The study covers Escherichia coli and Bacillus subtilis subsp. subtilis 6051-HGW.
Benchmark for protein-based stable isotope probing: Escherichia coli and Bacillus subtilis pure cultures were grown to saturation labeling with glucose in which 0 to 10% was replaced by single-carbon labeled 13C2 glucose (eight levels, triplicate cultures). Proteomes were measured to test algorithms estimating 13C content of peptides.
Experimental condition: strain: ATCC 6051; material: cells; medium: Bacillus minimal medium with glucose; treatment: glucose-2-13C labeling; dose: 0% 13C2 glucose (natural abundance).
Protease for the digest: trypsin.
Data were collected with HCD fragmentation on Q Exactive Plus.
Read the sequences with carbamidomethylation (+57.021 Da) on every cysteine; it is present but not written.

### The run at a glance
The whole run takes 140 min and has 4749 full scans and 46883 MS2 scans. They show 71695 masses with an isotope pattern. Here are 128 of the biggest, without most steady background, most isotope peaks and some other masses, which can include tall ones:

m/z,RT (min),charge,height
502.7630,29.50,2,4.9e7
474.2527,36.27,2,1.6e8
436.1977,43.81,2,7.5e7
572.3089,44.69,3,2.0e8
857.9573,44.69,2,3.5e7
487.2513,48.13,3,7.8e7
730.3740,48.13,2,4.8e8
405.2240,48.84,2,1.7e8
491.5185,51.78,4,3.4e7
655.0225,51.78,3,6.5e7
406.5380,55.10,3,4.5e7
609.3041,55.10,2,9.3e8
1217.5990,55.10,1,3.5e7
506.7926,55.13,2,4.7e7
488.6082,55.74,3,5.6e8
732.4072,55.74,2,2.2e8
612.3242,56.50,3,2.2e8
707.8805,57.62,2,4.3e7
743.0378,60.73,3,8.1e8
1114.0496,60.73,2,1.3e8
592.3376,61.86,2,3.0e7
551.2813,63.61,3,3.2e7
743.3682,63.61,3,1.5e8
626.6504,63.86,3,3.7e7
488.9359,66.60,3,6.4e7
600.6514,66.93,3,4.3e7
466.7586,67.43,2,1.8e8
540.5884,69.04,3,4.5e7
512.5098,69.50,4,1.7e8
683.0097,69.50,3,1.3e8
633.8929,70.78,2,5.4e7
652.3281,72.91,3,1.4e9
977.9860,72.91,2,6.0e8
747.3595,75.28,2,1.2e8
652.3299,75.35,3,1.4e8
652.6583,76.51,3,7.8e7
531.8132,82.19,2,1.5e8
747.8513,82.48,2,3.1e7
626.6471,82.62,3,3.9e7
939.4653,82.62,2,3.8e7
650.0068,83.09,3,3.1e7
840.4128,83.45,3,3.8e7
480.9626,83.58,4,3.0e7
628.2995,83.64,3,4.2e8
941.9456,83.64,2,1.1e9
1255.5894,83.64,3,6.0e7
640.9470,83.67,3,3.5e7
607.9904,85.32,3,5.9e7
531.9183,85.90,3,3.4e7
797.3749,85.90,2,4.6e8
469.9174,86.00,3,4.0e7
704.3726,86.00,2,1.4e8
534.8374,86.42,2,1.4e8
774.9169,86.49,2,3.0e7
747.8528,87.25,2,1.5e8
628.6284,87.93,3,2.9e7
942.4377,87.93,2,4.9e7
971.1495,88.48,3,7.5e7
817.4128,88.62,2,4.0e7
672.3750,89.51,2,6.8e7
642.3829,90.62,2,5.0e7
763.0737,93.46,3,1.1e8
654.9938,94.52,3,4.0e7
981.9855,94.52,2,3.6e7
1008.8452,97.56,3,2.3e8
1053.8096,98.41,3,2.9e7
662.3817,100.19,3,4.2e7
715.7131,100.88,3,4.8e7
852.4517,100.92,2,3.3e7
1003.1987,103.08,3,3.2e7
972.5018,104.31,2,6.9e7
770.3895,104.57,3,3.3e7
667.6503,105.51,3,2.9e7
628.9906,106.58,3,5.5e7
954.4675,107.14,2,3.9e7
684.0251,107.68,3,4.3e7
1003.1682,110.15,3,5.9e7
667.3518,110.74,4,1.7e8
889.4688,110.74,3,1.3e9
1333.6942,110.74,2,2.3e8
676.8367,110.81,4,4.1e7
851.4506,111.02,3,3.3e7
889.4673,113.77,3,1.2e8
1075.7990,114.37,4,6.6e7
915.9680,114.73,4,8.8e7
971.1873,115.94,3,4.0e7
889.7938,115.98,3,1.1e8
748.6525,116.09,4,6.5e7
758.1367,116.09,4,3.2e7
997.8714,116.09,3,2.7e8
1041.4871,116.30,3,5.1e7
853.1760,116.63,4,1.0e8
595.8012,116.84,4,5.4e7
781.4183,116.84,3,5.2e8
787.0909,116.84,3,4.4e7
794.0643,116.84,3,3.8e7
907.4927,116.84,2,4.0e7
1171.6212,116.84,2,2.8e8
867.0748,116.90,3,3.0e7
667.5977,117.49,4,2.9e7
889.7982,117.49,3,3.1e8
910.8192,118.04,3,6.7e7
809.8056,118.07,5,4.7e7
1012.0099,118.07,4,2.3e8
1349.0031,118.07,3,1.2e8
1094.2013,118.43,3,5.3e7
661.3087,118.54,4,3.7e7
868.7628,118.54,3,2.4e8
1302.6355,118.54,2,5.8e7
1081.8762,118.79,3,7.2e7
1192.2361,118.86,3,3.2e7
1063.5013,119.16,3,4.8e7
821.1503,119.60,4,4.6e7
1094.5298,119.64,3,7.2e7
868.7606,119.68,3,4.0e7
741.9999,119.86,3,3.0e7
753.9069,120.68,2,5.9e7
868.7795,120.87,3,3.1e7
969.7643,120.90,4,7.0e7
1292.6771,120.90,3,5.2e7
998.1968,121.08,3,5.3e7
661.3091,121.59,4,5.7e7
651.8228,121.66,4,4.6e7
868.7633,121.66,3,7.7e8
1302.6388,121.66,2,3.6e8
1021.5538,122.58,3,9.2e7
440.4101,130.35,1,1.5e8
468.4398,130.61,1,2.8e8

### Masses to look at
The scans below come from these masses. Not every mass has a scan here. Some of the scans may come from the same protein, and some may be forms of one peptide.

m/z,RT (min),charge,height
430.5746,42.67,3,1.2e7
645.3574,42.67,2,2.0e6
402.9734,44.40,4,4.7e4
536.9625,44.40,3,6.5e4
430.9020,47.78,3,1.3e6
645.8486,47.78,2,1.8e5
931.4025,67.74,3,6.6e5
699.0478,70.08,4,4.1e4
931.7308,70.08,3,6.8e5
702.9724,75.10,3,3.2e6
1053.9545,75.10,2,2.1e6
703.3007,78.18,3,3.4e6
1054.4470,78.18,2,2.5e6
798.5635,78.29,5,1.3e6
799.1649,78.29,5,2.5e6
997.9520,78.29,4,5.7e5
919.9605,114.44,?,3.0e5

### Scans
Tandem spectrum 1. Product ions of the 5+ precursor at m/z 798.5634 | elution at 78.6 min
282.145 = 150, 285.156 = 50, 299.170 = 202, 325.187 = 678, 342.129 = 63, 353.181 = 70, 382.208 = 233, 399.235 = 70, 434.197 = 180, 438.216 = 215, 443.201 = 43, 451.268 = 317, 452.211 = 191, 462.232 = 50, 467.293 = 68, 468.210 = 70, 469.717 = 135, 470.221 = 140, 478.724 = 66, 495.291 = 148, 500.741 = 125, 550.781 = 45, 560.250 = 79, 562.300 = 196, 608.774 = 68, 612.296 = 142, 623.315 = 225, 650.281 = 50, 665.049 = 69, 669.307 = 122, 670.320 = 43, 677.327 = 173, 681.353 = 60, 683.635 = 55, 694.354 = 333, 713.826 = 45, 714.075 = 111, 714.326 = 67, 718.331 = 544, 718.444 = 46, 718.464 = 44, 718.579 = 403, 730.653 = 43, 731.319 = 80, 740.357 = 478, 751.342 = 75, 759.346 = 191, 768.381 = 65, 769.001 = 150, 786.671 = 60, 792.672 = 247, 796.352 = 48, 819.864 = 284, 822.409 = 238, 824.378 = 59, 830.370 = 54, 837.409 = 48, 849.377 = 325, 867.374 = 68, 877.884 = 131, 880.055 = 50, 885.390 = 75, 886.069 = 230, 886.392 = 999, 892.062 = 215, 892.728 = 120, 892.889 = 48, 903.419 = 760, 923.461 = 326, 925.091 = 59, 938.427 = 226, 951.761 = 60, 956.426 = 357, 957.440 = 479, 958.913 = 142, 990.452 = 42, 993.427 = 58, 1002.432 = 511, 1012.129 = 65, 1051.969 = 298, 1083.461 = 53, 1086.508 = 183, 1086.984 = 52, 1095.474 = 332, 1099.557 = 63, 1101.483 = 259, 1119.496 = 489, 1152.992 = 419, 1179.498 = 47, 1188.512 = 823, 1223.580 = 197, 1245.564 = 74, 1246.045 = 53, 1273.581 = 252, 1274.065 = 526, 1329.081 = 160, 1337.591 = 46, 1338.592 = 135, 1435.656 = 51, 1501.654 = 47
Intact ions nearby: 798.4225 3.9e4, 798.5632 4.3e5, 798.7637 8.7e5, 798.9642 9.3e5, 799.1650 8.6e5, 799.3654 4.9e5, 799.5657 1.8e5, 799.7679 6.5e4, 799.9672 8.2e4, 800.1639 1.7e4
Sequences that fit:
* ESPEDKQAAYPVQGIADSVSYDHYDHYTQAGDLYR	99%
Protein: Vegetative catalase (katA, P26901)
Peaks accounted for: 1188.512 y20++, 325.187 internal-PVQ, 1002.432 y16++, 1119.496 b10, 957.440 y25+++, 1152.992 y19++, 956.426 b9, 694.354 y6, 1095.474 y18++, 923.461 y8, 849.377 y22+++, 451.268 y3, 1051.969 y17++, 819.864 y13++, 1101.483 b10-H2O, 1273.581 y22++, 792.672 y20+++, 822.409 y7, 382.208 internal-PVQG, 938.427 b9-H2O, 623.315 y5, 892.062 y23+++, 299.170 internal-QGI, 1223.580 y10, 1086.508 y9, 434.197 b8-H2O++, 677.327 y6-NH3, 1329.081 y23-NH3++, 769.001 y19+++, 495.291 internal-PVQGI, 612.296 y10++, 958.913 y15++, 470.221 internal-PEDK, 469.717 b9-H2O++, 1338.592 y11, 560.250 b10++, 885.390 b8, 751.342 y12++, 399.235 internal-KQAA, 608.774 b11++, 867.374 b8-H2O, 714.326 b13-NH3++ 13C, 478.724 b9++, 342.129 internal-PED, 925.091 y24+++, 993.427 y16-H2O++, 830.370 y21+++, 1086.984 y18-NH3++, 1435.656 y25++, 462.232 y8++, 285.156 internal-VQG, 796.352 b7-H2O, 1501.654 y12, 1179.498 y20-H2O++, 1337.591 y23++, 713.826 b13-NH3++, 443.201 b8++, 730.653 y18+++

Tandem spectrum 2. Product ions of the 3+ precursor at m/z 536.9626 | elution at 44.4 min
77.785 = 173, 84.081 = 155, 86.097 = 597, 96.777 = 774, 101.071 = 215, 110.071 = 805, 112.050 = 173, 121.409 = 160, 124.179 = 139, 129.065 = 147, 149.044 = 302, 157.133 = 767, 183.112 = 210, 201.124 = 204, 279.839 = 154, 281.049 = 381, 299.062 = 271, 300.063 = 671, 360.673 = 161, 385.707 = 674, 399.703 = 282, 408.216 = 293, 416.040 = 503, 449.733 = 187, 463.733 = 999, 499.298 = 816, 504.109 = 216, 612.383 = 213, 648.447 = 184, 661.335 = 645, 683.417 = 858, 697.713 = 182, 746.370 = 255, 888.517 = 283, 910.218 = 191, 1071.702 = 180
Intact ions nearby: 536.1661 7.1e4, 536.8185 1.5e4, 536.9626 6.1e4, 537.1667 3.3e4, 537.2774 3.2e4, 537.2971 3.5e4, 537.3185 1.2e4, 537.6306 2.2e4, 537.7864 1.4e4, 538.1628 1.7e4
Sequences that fit:
* YRVGANHQALPINR	90%
Protein: Vegetative catalase (katA, P26901)
Peaks accounted for: 463.733 b8++, 683.417 y6, 499.298 y4, 110.071 immonium H, 661.335 b6, 86.097 immonium L/I, 399.703 b7++, 101.071 immonium Q, 612.383 y5

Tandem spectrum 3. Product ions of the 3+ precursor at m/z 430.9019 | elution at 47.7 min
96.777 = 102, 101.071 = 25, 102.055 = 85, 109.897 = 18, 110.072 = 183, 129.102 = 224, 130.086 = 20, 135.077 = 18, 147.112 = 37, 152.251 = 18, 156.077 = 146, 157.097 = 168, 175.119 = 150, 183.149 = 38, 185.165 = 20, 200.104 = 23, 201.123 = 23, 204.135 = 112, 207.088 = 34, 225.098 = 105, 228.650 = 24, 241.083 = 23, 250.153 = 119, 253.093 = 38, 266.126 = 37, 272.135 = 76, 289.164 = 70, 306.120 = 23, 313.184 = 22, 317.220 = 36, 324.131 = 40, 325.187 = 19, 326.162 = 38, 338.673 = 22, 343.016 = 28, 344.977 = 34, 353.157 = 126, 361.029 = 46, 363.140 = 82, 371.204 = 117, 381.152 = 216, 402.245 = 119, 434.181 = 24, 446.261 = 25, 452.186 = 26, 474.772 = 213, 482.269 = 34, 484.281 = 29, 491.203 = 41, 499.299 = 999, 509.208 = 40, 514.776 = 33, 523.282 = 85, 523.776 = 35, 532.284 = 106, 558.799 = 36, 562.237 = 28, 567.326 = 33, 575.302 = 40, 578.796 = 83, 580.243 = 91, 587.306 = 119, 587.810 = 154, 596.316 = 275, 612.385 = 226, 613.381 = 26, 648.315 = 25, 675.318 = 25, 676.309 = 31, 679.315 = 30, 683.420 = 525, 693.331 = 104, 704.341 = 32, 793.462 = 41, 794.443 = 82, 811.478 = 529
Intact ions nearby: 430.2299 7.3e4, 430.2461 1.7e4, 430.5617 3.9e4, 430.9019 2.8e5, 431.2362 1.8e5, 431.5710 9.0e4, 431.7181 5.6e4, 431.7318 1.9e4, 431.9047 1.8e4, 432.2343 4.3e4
Compared with scan 2, the neutral mass is about 318.18 Da lighter. Recurring here: scan 2's y4, y5 and y6.
Sequences that fit:
* VGAN(+0.98)HQALPINR	99%
Protein: Vegetative catalase (katA, P26901)
Peaks accounted for: 499.299 y4, 811.478 y7, 683.420 y6, 596.316 y11++, 612.385 y5, 129.102 a2, 381.152 internal-N(+0.98)HQ, 474.772 y8++, 110.072 immonium H, 157.097 b2, 175.119 y1, 250.153 y4++, 402.245 y3, 532.284 y9++, 225.098 internal-N(+0.98)H-CO, 272.135 y2-NH3, 289.164 y2, 324.131 internal-AN(+0.98)H, 253.093 internal-N(+0.98)H, 266.126 internal-HQ, 558.799 b11++, 523.776 y9-NH3++, 482.269 y4-NH3, 679.315 b7, 452.186 internal-AN(+0.98)HQ, 101.071 immonium Q, 200.104 internal-QA, 313.184 internal-QAL, 325.187 internal-PIN

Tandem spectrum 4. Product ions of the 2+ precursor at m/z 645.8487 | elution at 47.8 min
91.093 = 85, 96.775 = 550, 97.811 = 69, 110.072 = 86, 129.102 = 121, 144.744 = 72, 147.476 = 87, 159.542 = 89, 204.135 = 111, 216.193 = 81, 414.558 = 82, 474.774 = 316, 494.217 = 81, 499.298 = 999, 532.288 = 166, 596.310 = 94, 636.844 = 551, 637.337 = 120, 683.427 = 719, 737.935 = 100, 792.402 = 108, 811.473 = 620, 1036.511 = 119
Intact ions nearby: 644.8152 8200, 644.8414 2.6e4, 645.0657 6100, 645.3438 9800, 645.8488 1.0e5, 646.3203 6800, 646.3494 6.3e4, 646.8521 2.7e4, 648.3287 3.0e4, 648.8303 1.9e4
Same neutral mass as scan 3, at another charge and at about the same time. The peaks in common include scan 3's y4, y6, y7, y8++, y9++ and y11++.
Sequences that fit:
* VGAN(+0.98)HQALPINR	99%
Protein: Vegetative catalase (katA, P26901)
Peaks accounted for: 499.298 y4, 683.427 y6, 811.473 y7, 636.844 parent-H2O++, 474.774 y8++, 532.288 y9++, 129.102 a2, 637.337 parent-NH3++, 792.402 b8, 596.310 y11++, 110.072 immonium H

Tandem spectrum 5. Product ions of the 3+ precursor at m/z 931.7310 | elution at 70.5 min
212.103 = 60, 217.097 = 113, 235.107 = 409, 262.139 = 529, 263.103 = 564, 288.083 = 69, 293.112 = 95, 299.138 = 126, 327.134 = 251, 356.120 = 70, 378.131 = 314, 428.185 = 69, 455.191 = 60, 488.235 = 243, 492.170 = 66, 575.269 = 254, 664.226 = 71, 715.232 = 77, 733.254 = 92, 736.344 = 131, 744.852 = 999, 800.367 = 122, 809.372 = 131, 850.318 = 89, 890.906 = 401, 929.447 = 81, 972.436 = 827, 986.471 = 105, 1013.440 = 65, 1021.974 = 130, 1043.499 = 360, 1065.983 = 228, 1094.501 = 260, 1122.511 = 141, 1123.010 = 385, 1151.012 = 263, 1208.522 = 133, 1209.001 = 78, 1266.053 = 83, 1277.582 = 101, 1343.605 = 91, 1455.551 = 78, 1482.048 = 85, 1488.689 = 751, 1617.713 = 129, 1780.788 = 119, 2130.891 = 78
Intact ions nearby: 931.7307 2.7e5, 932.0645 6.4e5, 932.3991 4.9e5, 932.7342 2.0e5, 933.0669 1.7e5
Sequences that fit:
* FDDN(+0.98)GGGSVYYEPNSFGGPKESPEDK	85%
* something unlisted	15%
Protein: Vegetative catalase (katA, P26901)
Peaks accounted for: 744.852 y14++, 972.436 y17++, 1488.689 y14, 263.103 b2, 262.139 y2, 235.107 a2, 890.906 y16++, 1043.499 y10, 378.131 b3, 1151.012 y22++, 575.269 y5, 327.134 internal-YY, 488.235 y4, 1122.511 y21++, 1208.522 y23++, 809.372 y15++, 736.344 y14-NH3++, 1021.974 y18++, 1617.713 y15, 299.138 internal-YY-CO, 800.367 y15-H2O++, 1780.788 y16, 986.471 y9, 1277.582 y12, 293.112 internal-YE, 733.254 b8-H2O, 850.318 b9, 1266.053 y24++, 929.447 y8, 664.226 b7, 288.083 internal-DN(+0.98)G, 1013.440 y18-NH3++, 212.103 internal-PN

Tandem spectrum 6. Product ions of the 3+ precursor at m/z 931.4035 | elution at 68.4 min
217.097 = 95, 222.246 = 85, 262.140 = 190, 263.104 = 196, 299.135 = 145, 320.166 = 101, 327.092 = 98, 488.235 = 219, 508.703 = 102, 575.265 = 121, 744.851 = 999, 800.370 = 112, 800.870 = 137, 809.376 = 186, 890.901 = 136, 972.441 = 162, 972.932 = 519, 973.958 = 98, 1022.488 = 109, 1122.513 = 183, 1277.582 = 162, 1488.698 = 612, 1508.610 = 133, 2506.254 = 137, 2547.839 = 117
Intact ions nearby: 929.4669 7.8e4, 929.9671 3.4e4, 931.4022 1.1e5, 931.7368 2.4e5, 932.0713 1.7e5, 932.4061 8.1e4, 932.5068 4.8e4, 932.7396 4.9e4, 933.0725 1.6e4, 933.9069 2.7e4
Against scan 5, this peptide measures about 0.98 Da lighter. Recurring here: that scan's y5, y12, y14, y14++, y15++, y16++, y17++ and y21++.
Sequences that fit:
* FDDNGGGSVYYEPNSFGGPKESPEDK	90%
Protein: Vegetative catalase (katA, P26901)
Peaks accounted for: 744.851 y14++, 1488.698 y14, 488.235 y4, 263.104 b2, 262.140 y2, 809.376 y15++, 1122.513 y21++, 972.441 y17++, 1277.582 y12, 299.135 internal-PNS, 800.870 y15-NH3++, 890.901 y16++, 575.265 y5, 800.370 y15-H2O++

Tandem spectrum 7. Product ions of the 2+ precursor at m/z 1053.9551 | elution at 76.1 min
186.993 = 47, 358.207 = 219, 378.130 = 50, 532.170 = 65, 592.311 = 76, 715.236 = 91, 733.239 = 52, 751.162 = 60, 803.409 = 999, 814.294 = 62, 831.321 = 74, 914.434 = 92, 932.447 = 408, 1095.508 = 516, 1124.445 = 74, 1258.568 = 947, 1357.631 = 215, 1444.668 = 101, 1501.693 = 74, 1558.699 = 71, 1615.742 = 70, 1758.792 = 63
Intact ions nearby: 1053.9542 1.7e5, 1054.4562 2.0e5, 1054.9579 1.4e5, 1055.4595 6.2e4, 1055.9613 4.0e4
Sequences that fit:
* FDDNGGGSVYYEPNSFGGPK	99%
Protein: Vegetative catalase (katA, P26901)
Peaks accounted for: 803.409 y8, 1258.568 y11, 1095.508 y10, 932.447 y9, 358.207 y4, 1357.631 y12, 1444.668 y13, 914.434 y9-H2O, 592.311 y6, 831.321 b9-H2O, 1501.693 y14, 1558.699 y15, 1615.742 y16, 532.170 b5-NH3, 733.239 b8-NH3, 378.130 b3

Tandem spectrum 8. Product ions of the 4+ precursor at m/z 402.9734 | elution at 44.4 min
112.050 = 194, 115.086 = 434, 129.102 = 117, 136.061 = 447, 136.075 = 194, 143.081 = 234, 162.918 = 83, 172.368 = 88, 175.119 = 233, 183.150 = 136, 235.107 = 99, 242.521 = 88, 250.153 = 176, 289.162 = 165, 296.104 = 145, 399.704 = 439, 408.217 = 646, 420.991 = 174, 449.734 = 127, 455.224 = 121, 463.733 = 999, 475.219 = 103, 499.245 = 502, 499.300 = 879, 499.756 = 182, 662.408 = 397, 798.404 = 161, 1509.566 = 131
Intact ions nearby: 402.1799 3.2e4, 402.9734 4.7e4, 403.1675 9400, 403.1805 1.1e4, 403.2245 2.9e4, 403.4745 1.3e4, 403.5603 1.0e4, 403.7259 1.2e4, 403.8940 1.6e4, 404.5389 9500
Same neutral mass as scan 2, in a different charge state and at about the same time. Shared peaks include scan 2's b7++, b8++ and y4.
Sequences that fit:
* YRVGANHQALPINR	90%
Protein: Vegetative catalase (katA, P26901)
Peaks accounted for: 463.733 b8++, 499.300 y4, 399.704 b7++, 175.119 y1, 136.075 immonium Y, 250.153 y4++, 289.162 y2, 798.404 b7, 455.224 b8-NH3++

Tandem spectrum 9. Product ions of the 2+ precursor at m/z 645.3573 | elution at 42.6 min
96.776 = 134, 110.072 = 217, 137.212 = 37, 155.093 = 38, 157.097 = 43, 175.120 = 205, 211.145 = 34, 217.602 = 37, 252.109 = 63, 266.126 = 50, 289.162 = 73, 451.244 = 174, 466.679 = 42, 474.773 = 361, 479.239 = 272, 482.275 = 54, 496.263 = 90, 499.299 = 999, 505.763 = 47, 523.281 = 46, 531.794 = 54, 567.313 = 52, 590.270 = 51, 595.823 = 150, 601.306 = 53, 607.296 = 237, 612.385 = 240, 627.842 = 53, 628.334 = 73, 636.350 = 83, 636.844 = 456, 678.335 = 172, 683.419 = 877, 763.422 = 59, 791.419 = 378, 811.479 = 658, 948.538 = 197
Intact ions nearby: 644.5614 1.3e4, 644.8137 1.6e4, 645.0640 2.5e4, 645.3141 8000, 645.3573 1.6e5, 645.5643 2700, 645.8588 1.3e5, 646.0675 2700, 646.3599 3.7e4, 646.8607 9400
Relative to scan 4, this peptide measures about 0.98 Da lighter. Shared peaks include that scan's y4, y6, y7 and y8++. Shifted by that mass, divided by the ion's charge: scan 4's b8 to 791.419, y9++ to 531.794, y11++ to 595.823.
Sequences that fit:
* VGANHQALPINR	99%
Protein: Vegetative catalase (katA, P26901)
Peaks accounted for: 499.299 y4, 683.419 y6, 811.479 y7, 636.844 parent-NH3++, 791.419 b8, 474.773 y8++, 479.239 b5, 612.385 y5, 607.296 b6, 110.072 immonium H, 175.120 y1, 948.538 y8, 451.244 a5, 678.335 b7, 595.823 y11++, 636.350 parent-H2O++, 289.162 y2, 252.109 internal-NH, 763.422 a8, 482.275 y4-NH3, 531.794 y9++, 567.313 y10++, 590.270 b6-NH3, 266.126 internal-HQ, 523.281 y9-NH3++, 157.097 b2, 211.145 internal-LP

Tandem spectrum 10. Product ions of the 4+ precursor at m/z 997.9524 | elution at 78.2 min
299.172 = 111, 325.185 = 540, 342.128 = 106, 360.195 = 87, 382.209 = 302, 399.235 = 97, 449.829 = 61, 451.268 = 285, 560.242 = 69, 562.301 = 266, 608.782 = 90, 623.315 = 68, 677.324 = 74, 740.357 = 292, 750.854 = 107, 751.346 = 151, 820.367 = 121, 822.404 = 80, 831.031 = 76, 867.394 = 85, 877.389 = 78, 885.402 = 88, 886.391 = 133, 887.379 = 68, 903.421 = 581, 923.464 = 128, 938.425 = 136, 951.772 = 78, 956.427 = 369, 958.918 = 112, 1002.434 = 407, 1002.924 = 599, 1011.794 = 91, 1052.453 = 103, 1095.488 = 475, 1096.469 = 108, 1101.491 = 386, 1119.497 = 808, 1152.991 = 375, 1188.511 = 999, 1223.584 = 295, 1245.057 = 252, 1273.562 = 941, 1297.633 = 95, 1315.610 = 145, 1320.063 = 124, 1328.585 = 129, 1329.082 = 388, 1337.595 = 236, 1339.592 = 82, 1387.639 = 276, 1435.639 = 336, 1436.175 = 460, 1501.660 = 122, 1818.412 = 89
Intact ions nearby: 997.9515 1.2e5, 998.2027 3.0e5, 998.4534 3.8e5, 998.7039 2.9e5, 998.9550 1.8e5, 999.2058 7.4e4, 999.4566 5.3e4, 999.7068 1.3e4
Same neutral mass as scan 1, in a different charge state and at about the same time. Shared peaks include scan 1's y15++, y16++, y18++, y19++, y20++, y22++, y23++ and y25++.
Sequences that fit:
* ESPEDKQAAYPVQGIADSVSYDHYDHYTQAGDLYR	99%
Protein: Vegetative catalase (katA, P26901)
Peaks accounted for: 1188.511 y20++, 1273.562 y22++, 1119.497 b10, 325.185 internal-PVQ, 1095.488 y18++, 1002.434 y16++, 1329.082 y23-NH3++, 1101.491 b10-H2O, 1152.991 y19++, 956.427 b9, 1435.639 y25++, 382.209 internal-PVQG, 1223.584 y10, 451.268 y3, 1245.057 y21++, 1337.595 y23++, 751.346 y12++, 1315.610 b12, 938.425 b9-H2O, 1328.585 y23-H2O++, 923.464 y8, 1501.660 y12, 958.918 y15++, 299.172 internal-QGI, 750.854 b14++, 342.128 internal-PED, 399.235 internal-KQAA, 1011.794 y26+++, 608.782 b11++, 885.402 b8, 360.195 internal-YPV, 867.394 b8-H2O, 822.404 y7, 877.389 y14++, 677.324 y6-NH3, 560.242 b10++, 623.315 y5

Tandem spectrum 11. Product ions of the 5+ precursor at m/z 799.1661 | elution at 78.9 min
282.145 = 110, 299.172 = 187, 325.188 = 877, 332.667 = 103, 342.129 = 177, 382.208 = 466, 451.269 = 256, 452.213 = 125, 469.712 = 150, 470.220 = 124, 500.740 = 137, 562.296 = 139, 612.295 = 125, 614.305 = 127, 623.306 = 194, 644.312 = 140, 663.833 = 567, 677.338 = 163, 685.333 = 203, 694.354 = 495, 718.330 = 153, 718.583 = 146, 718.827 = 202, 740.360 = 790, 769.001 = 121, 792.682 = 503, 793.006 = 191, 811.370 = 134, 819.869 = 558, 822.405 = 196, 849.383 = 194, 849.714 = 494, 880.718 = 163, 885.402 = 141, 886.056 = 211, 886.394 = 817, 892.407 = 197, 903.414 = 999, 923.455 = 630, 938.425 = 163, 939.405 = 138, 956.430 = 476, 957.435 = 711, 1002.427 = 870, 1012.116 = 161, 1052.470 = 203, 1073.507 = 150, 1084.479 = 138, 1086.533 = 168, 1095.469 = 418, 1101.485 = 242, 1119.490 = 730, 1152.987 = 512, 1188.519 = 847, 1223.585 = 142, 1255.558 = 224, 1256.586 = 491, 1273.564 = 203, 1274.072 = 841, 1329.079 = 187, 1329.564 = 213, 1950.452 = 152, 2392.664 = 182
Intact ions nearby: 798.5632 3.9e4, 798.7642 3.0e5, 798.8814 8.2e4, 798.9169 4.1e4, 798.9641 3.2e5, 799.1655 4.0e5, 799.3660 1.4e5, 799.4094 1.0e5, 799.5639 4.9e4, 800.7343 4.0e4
Sequences that fit:
* ESPEDKQAAYPVQGIADSVSYDHYDHYTQAGDLYR with an M+3 precursor	90%
Protein: Vegetative catalase (katA, P26901)
Peaks accounted for: 325.188 internal-PVQ, 1002.427 y16++, 1188.519 y20++, 1274.072 y22++ 13C, 1119.490 b10, 957.435 y25+++, 923.455 y8, 819.869 y13++, 1152.987 y19++, 792.682 y20+++, 694.354 y6, 849.714 y22+++ 13C, 956.430 b9, 382.208 internal-PVQG, 1095.469 y18++, 451.269 y3, 1101.485 b10-H2O, 1273.564 y22++, 822.405 y7, 849.383 y22+++, 623.306 y5, 299.172 internal-QGI, 1329.079 y23-NH3++, 342.129 internal-PED, 1086.533 y9, 677.338 y6-NH3, 938.425 b9-H2O, 469.712 b9-H2O++, 1223.585 y10, 885.402 b8, 939.405 b9-NH3, 811.370 y13-NH3++, 612.295 y10++, 769.001 y19+++

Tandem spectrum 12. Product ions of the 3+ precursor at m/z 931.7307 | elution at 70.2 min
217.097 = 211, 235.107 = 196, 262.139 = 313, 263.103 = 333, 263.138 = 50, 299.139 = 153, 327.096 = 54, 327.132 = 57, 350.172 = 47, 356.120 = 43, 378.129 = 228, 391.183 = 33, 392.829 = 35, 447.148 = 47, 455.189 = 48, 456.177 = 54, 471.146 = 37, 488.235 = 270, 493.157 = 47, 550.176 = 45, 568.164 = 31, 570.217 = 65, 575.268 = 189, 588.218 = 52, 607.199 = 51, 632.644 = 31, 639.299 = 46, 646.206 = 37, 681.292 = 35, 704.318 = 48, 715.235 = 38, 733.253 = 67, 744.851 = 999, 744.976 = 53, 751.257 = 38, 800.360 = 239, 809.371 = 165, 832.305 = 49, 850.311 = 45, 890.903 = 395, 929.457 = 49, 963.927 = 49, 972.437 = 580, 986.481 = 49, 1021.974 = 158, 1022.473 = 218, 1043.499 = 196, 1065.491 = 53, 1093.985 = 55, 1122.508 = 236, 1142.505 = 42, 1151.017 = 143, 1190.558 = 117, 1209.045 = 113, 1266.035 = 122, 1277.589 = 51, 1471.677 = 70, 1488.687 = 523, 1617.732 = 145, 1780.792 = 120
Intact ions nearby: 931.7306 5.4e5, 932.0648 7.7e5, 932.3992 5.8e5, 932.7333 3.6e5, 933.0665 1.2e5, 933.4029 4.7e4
Same precursor as scan 5 and at about the same time. Shared peaks include that scan's y15++, y16, y16++, y17++, y18++, y21++, y22++ and y24++.
Sequences that fit:
* FDDN(+0.98)GGGSVYYEPNSFGGPKESPEDK	99%
Protein: Vegetative catalase (katA, P26901)
Peaks accounted for: 744.851 y14++, 972.437 y17++, 1488.687 y14, 890.903 y16++, 263.103 b2, 262.139 y2, 488.235 y4, 800.360 y15-H2O++, 1122.508 y21++, 378.129 b3, 1022.473 y18++ 13C, 235.107 a2, 1043.499 y10, 575.268 y5, 809.371 y15++, 1021.974 y18++, 299.139 internal-YY-CO, 1617.732 y15, 1151.017 y22++, 1266.035 y24++, 1780.792 y16, 1190.558 y11, 1471.677 y14-NH3, 733.253 b8-H2O, 327.132 internal-YY, 1093.985 y20++, 456.177 internal-YYE, 1065.491 y19++, 607.199 b6, 1277.589 y12, 263.138 internal-VY, 832.305 b9-H2O, 929.457 y8, 963.927 y17-NH3++, 986.481 y9, 704.318 y6, 350.172 internal-SVY, 493.157 b4, 639.299 y12++, 850.311 b9, 550.176 b5, 1142.505 y22-NH3++, 751.257 b8, 646.206 b7-H2O, 391.183 y3

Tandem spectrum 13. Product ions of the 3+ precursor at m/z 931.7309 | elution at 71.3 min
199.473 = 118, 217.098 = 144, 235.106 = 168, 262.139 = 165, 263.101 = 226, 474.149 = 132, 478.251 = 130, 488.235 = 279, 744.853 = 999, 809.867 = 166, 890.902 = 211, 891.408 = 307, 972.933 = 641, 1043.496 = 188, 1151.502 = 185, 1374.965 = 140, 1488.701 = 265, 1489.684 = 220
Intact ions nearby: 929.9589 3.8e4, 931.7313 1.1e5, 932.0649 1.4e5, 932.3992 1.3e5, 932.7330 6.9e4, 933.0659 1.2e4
Sequences that fit:
* FDDN(+0.98)GGGSVYYEPNSFGGPKESPEDK	45%
* something unlisted	55%
Protein: Vegetative catalase (katA, P26901), if the peptide is right
Peaks accounted for: 744.853 y14++, 891.408 y16++ 13C, 488.235 y4, 1488.701 y14, 263.101 b2, 890.902 y16++, 1043.496 y10, 235.106 a2, 262.139 y2

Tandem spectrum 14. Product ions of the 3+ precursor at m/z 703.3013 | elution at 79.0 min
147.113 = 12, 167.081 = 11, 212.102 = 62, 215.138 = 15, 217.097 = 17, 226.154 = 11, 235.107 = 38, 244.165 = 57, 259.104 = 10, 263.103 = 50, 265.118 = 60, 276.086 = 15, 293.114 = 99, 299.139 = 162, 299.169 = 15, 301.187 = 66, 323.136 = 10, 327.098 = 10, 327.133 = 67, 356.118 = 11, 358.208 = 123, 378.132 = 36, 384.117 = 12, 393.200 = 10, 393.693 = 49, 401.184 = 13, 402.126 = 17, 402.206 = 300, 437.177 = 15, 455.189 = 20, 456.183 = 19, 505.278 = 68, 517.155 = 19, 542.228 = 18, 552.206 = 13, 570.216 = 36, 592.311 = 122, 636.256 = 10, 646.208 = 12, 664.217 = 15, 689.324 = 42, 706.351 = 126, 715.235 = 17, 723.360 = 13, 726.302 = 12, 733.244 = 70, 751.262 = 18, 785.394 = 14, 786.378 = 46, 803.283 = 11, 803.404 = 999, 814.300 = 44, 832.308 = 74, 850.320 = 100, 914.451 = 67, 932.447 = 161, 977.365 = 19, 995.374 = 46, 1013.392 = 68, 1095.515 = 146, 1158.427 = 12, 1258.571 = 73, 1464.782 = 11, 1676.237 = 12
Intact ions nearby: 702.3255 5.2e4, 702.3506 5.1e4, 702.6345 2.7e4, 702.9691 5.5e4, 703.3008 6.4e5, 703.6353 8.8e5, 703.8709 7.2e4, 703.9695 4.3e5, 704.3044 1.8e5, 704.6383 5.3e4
Relative to scan 7, the neutral mass is about 0.99 Da heavier. The peaks in common include that scan's b3, y4, y6, y8, y9, y10 and y11.
Sequences that fit:
* FDDN(+0.98)GGGSVYYEPNSFGGPK	95%
Protein: Vegetative catalase (katA, P26901)
Peaks accounted for: 803.404 y8, 402.206 y8++, 299.139 internal-YY-CO, 932.447 y9, 1095.515 y10, 706.351 y7, 358.208 y4, 592.311 y6, 850.320 b9, 293.114 internal-YE, 832.308 b9-H2O, 1258.571 y11, 733.244 b8-H2O, 1013.392 b10, 505.278 y5, 327.133 internal-YY, 301.187 y3, 212.102 internal-PN, 265.118 internal-YE-CO, 244.165 y2, 263.103 b2, 393.693 y8-NH3++, 995.374 b10-H2O, 786.378 y8-NH3, 689.324 y7-NH3, 235.107 a2, 378.132 b3, 664.217 b7, 785.394 y8-H2O, 646.208 b7-H2O, 1158.427 b11-H2O, 147.113 y1, 226.154 y2-H2O, 259.104 internal-GGGS, 393.200 y8-H2O++

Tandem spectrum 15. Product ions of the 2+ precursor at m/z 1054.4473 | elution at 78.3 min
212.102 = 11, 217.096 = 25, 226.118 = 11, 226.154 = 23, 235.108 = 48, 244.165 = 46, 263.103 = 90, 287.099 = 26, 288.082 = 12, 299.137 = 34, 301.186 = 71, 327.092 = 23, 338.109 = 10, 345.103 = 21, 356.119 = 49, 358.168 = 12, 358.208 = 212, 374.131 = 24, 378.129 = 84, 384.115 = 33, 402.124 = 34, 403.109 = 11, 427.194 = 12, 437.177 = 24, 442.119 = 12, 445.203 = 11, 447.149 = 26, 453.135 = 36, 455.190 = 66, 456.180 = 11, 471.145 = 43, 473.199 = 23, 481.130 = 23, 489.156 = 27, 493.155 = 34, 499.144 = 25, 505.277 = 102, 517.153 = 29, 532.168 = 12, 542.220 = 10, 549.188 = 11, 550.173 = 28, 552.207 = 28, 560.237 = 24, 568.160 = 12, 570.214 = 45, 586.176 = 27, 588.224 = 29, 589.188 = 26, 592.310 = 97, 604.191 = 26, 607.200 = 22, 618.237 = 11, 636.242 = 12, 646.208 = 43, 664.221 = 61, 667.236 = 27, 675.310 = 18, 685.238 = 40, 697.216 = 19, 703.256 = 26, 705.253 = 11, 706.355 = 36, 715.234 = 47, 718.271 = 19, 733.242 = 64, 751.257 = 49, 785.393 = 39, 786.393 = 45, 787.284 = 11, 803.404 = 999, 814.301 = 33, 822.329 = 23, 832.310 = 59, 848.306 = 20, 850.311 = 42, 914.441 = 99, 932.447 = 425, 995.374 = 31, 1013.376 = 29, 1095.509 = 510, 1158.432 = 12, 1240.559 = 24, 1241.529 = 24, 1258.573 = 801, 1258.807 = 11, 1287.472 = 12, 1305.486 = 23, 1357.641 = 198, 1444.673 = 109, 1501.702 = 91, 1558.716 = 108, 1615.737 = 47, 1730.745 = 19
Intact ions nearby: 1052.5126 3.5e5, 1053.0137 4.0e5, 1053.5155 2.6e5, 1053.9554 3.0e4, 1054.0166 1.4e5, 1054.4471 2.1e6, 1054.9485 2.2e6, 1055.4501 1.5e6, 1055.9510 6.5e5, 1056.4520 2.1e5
The same neutral mass as scan 14, at another charge. Recurring here: scan 14's y4, y5, y6, y7, y8, y9, y10 and y11.
Sequences that fit:
* FDDN(+0.98)GGGSVYYEPNSFGGPK	99%
Protein: Vegetative catalase (katA, P26901)
Peaks accounted for: 803.404 y8, 1258.573 y11, 1095.509 y10, 932.447 y9, 358.208 y4, 1357.641 y12, 1444.673 y13, 1558.716 y15, 505.277 y5, 914.441 y9-H2O, 592.310 y6, 1501.702 y14, 263.103 b2, 378.129 b3, 301.186 y3, 733.242 b8-H2O, 664.221 b7, 832.310 b9-H2O, 751.257 b8, 235.108 a2, 1615.737 y16, 244.165 y2, 646.208 b7-H2O, 785.393 y8-H2O, 706.355 y7, 299.137 internal-PNS, 493.155 b4, 995.374 b10-H2O, 1013.376 b10, 550.173 b5, 589.188 b6-H2O, 287.099 internal-N(+0.98)GGG, 1240.559 y11-H2O, 1305.486 b12, 226.154 y2-H2O, 607.200 b6, 345.103 internal-DN(+0.98)GG, 532.168 b5-H2O, 1287.472 b12-H2O, 1158.432 b11-H2O, 288.082 internal-DN(+0.98)G, 403.109 internal-DDN(+0.98)G, 212.102 internal-PN

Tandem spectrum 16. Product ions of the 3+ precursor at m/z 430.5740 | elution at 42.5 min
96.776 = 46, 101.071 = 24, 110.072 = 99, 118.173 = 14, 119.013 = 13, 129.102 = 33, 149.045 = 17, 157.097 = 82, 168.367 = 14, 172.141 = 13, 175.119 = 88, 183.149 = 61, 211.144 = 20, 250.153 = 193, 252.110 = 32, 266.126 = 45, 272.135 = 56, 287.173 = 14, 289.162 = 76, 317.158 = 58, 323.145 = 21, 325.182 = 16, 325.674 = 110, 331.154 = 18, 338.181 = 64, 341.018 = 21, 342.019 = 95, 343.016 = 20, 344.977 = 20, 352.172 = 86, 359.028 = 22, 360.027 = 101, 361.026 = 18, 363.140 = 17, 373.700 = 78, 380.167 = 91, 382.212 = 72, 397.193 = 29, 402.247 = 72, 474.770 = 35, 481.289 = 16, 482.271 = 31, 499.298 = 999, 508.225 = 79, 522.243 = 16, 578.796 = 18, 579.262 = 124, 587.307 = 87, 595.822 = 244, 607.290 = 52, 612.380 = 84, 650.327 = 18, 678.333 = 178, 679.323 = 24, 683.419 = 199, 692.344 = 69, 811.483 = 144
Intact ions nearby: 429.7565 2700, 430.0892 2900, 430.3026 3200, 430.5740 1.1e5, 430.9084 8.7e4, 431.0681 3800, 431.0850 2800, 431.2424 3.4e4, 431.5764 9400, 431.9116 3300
The same neutral mass as scan 9, in a different charge state and at about the same time. Recurring here: scan 9's y1, y2, y4, y5, y6, y7, y8++ and y11++.
Sequences that fit:
* VGANHQALPINR	99%
Protein: Vegetative catalase (katA, P26901)
Peaks accounted for: 499.298 y4, 595.822 y11++, 683.419 y6, 250.153 y4++, 678.333 b7, 811.483 y7, 110.072 immonium H, 380.167 internal-NHQ, 175.119 y1, 587.307 y11-NH3++, 612.380 y5, 157.097 b2, 289.162 y2, 402.247 y3, 183.149 internal-LP-CO, 272.135 y2-NH3, 607.290 b6, 266.126 internal-HQ, 474.770 y8++, 129.102 a2, 252.110 internal-NH, 482.271 y4-NH3, 101.071 immonium Q, 323.145 internal-ANH, 211.144 internal-LP, 331.154 b7-NH3++, 481.289 y4-H2O

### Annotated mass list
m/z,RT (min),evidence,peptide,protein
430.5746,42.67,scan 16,VGANHQALPINR,katA
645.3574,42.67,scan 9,VGANHQALPINR,katA
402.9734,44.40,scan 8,YRVGANHQALPINR,katA
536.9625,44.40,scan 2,YRVGANHQALPINR,katA
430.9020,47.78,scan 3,VGAN(+0.98)HQALPINR,katA
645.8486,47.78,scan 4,VGAN(+0.98)HQALPINR,katA
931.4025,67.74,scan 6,FDDNGGGSVYYEPNSFGGPKESPEDK,katA
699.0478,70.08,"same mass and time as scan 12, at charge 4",FDDN(+0.98)GGGSVYYEPNSFGGPKESPEDK,katA
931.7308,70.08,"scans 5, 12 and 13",FDDN(+0.98)GGGSVYYEPNSFGGPKESPEDK,katA
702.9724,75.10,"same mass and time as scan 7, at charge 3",FDDNGGGSVYYEPNSFGGPK,katA
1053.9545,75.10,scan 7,FDDNGGGSVYYEPNSFGGPK,katA
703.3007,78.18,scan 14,FDDN(+0.98)GGGSVYYEPNSFGGPK,katA
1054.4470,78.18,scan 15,FDDN(+0.98)GGGSVYYEPNSFGGPK,katA
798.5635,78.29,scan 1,ESPEDKQAAYPVQGIADSVSYDHYDHYTQAGDLYR,katA
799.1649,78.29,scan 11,ESPEDKQAAYPVQGIADSVSYDHYDHYTQAGDLYR with an M+3 precursor,katA
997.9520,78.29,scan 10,ESPEDKQAAYPVQGIADSVSYDHYDHYTQAGDLYR,katA
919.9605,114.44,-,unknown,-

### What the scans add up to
- Scans 1, 2, 3, 4, 5, 6, 7, 8, 9, 10, 11, 12, 14, 15 and 16: 5 peptides of Vegetative catalase (katA, P26901). These scans cover residues 343-356 and 372-426 of its 483 residues. Scan 13 may belong here too.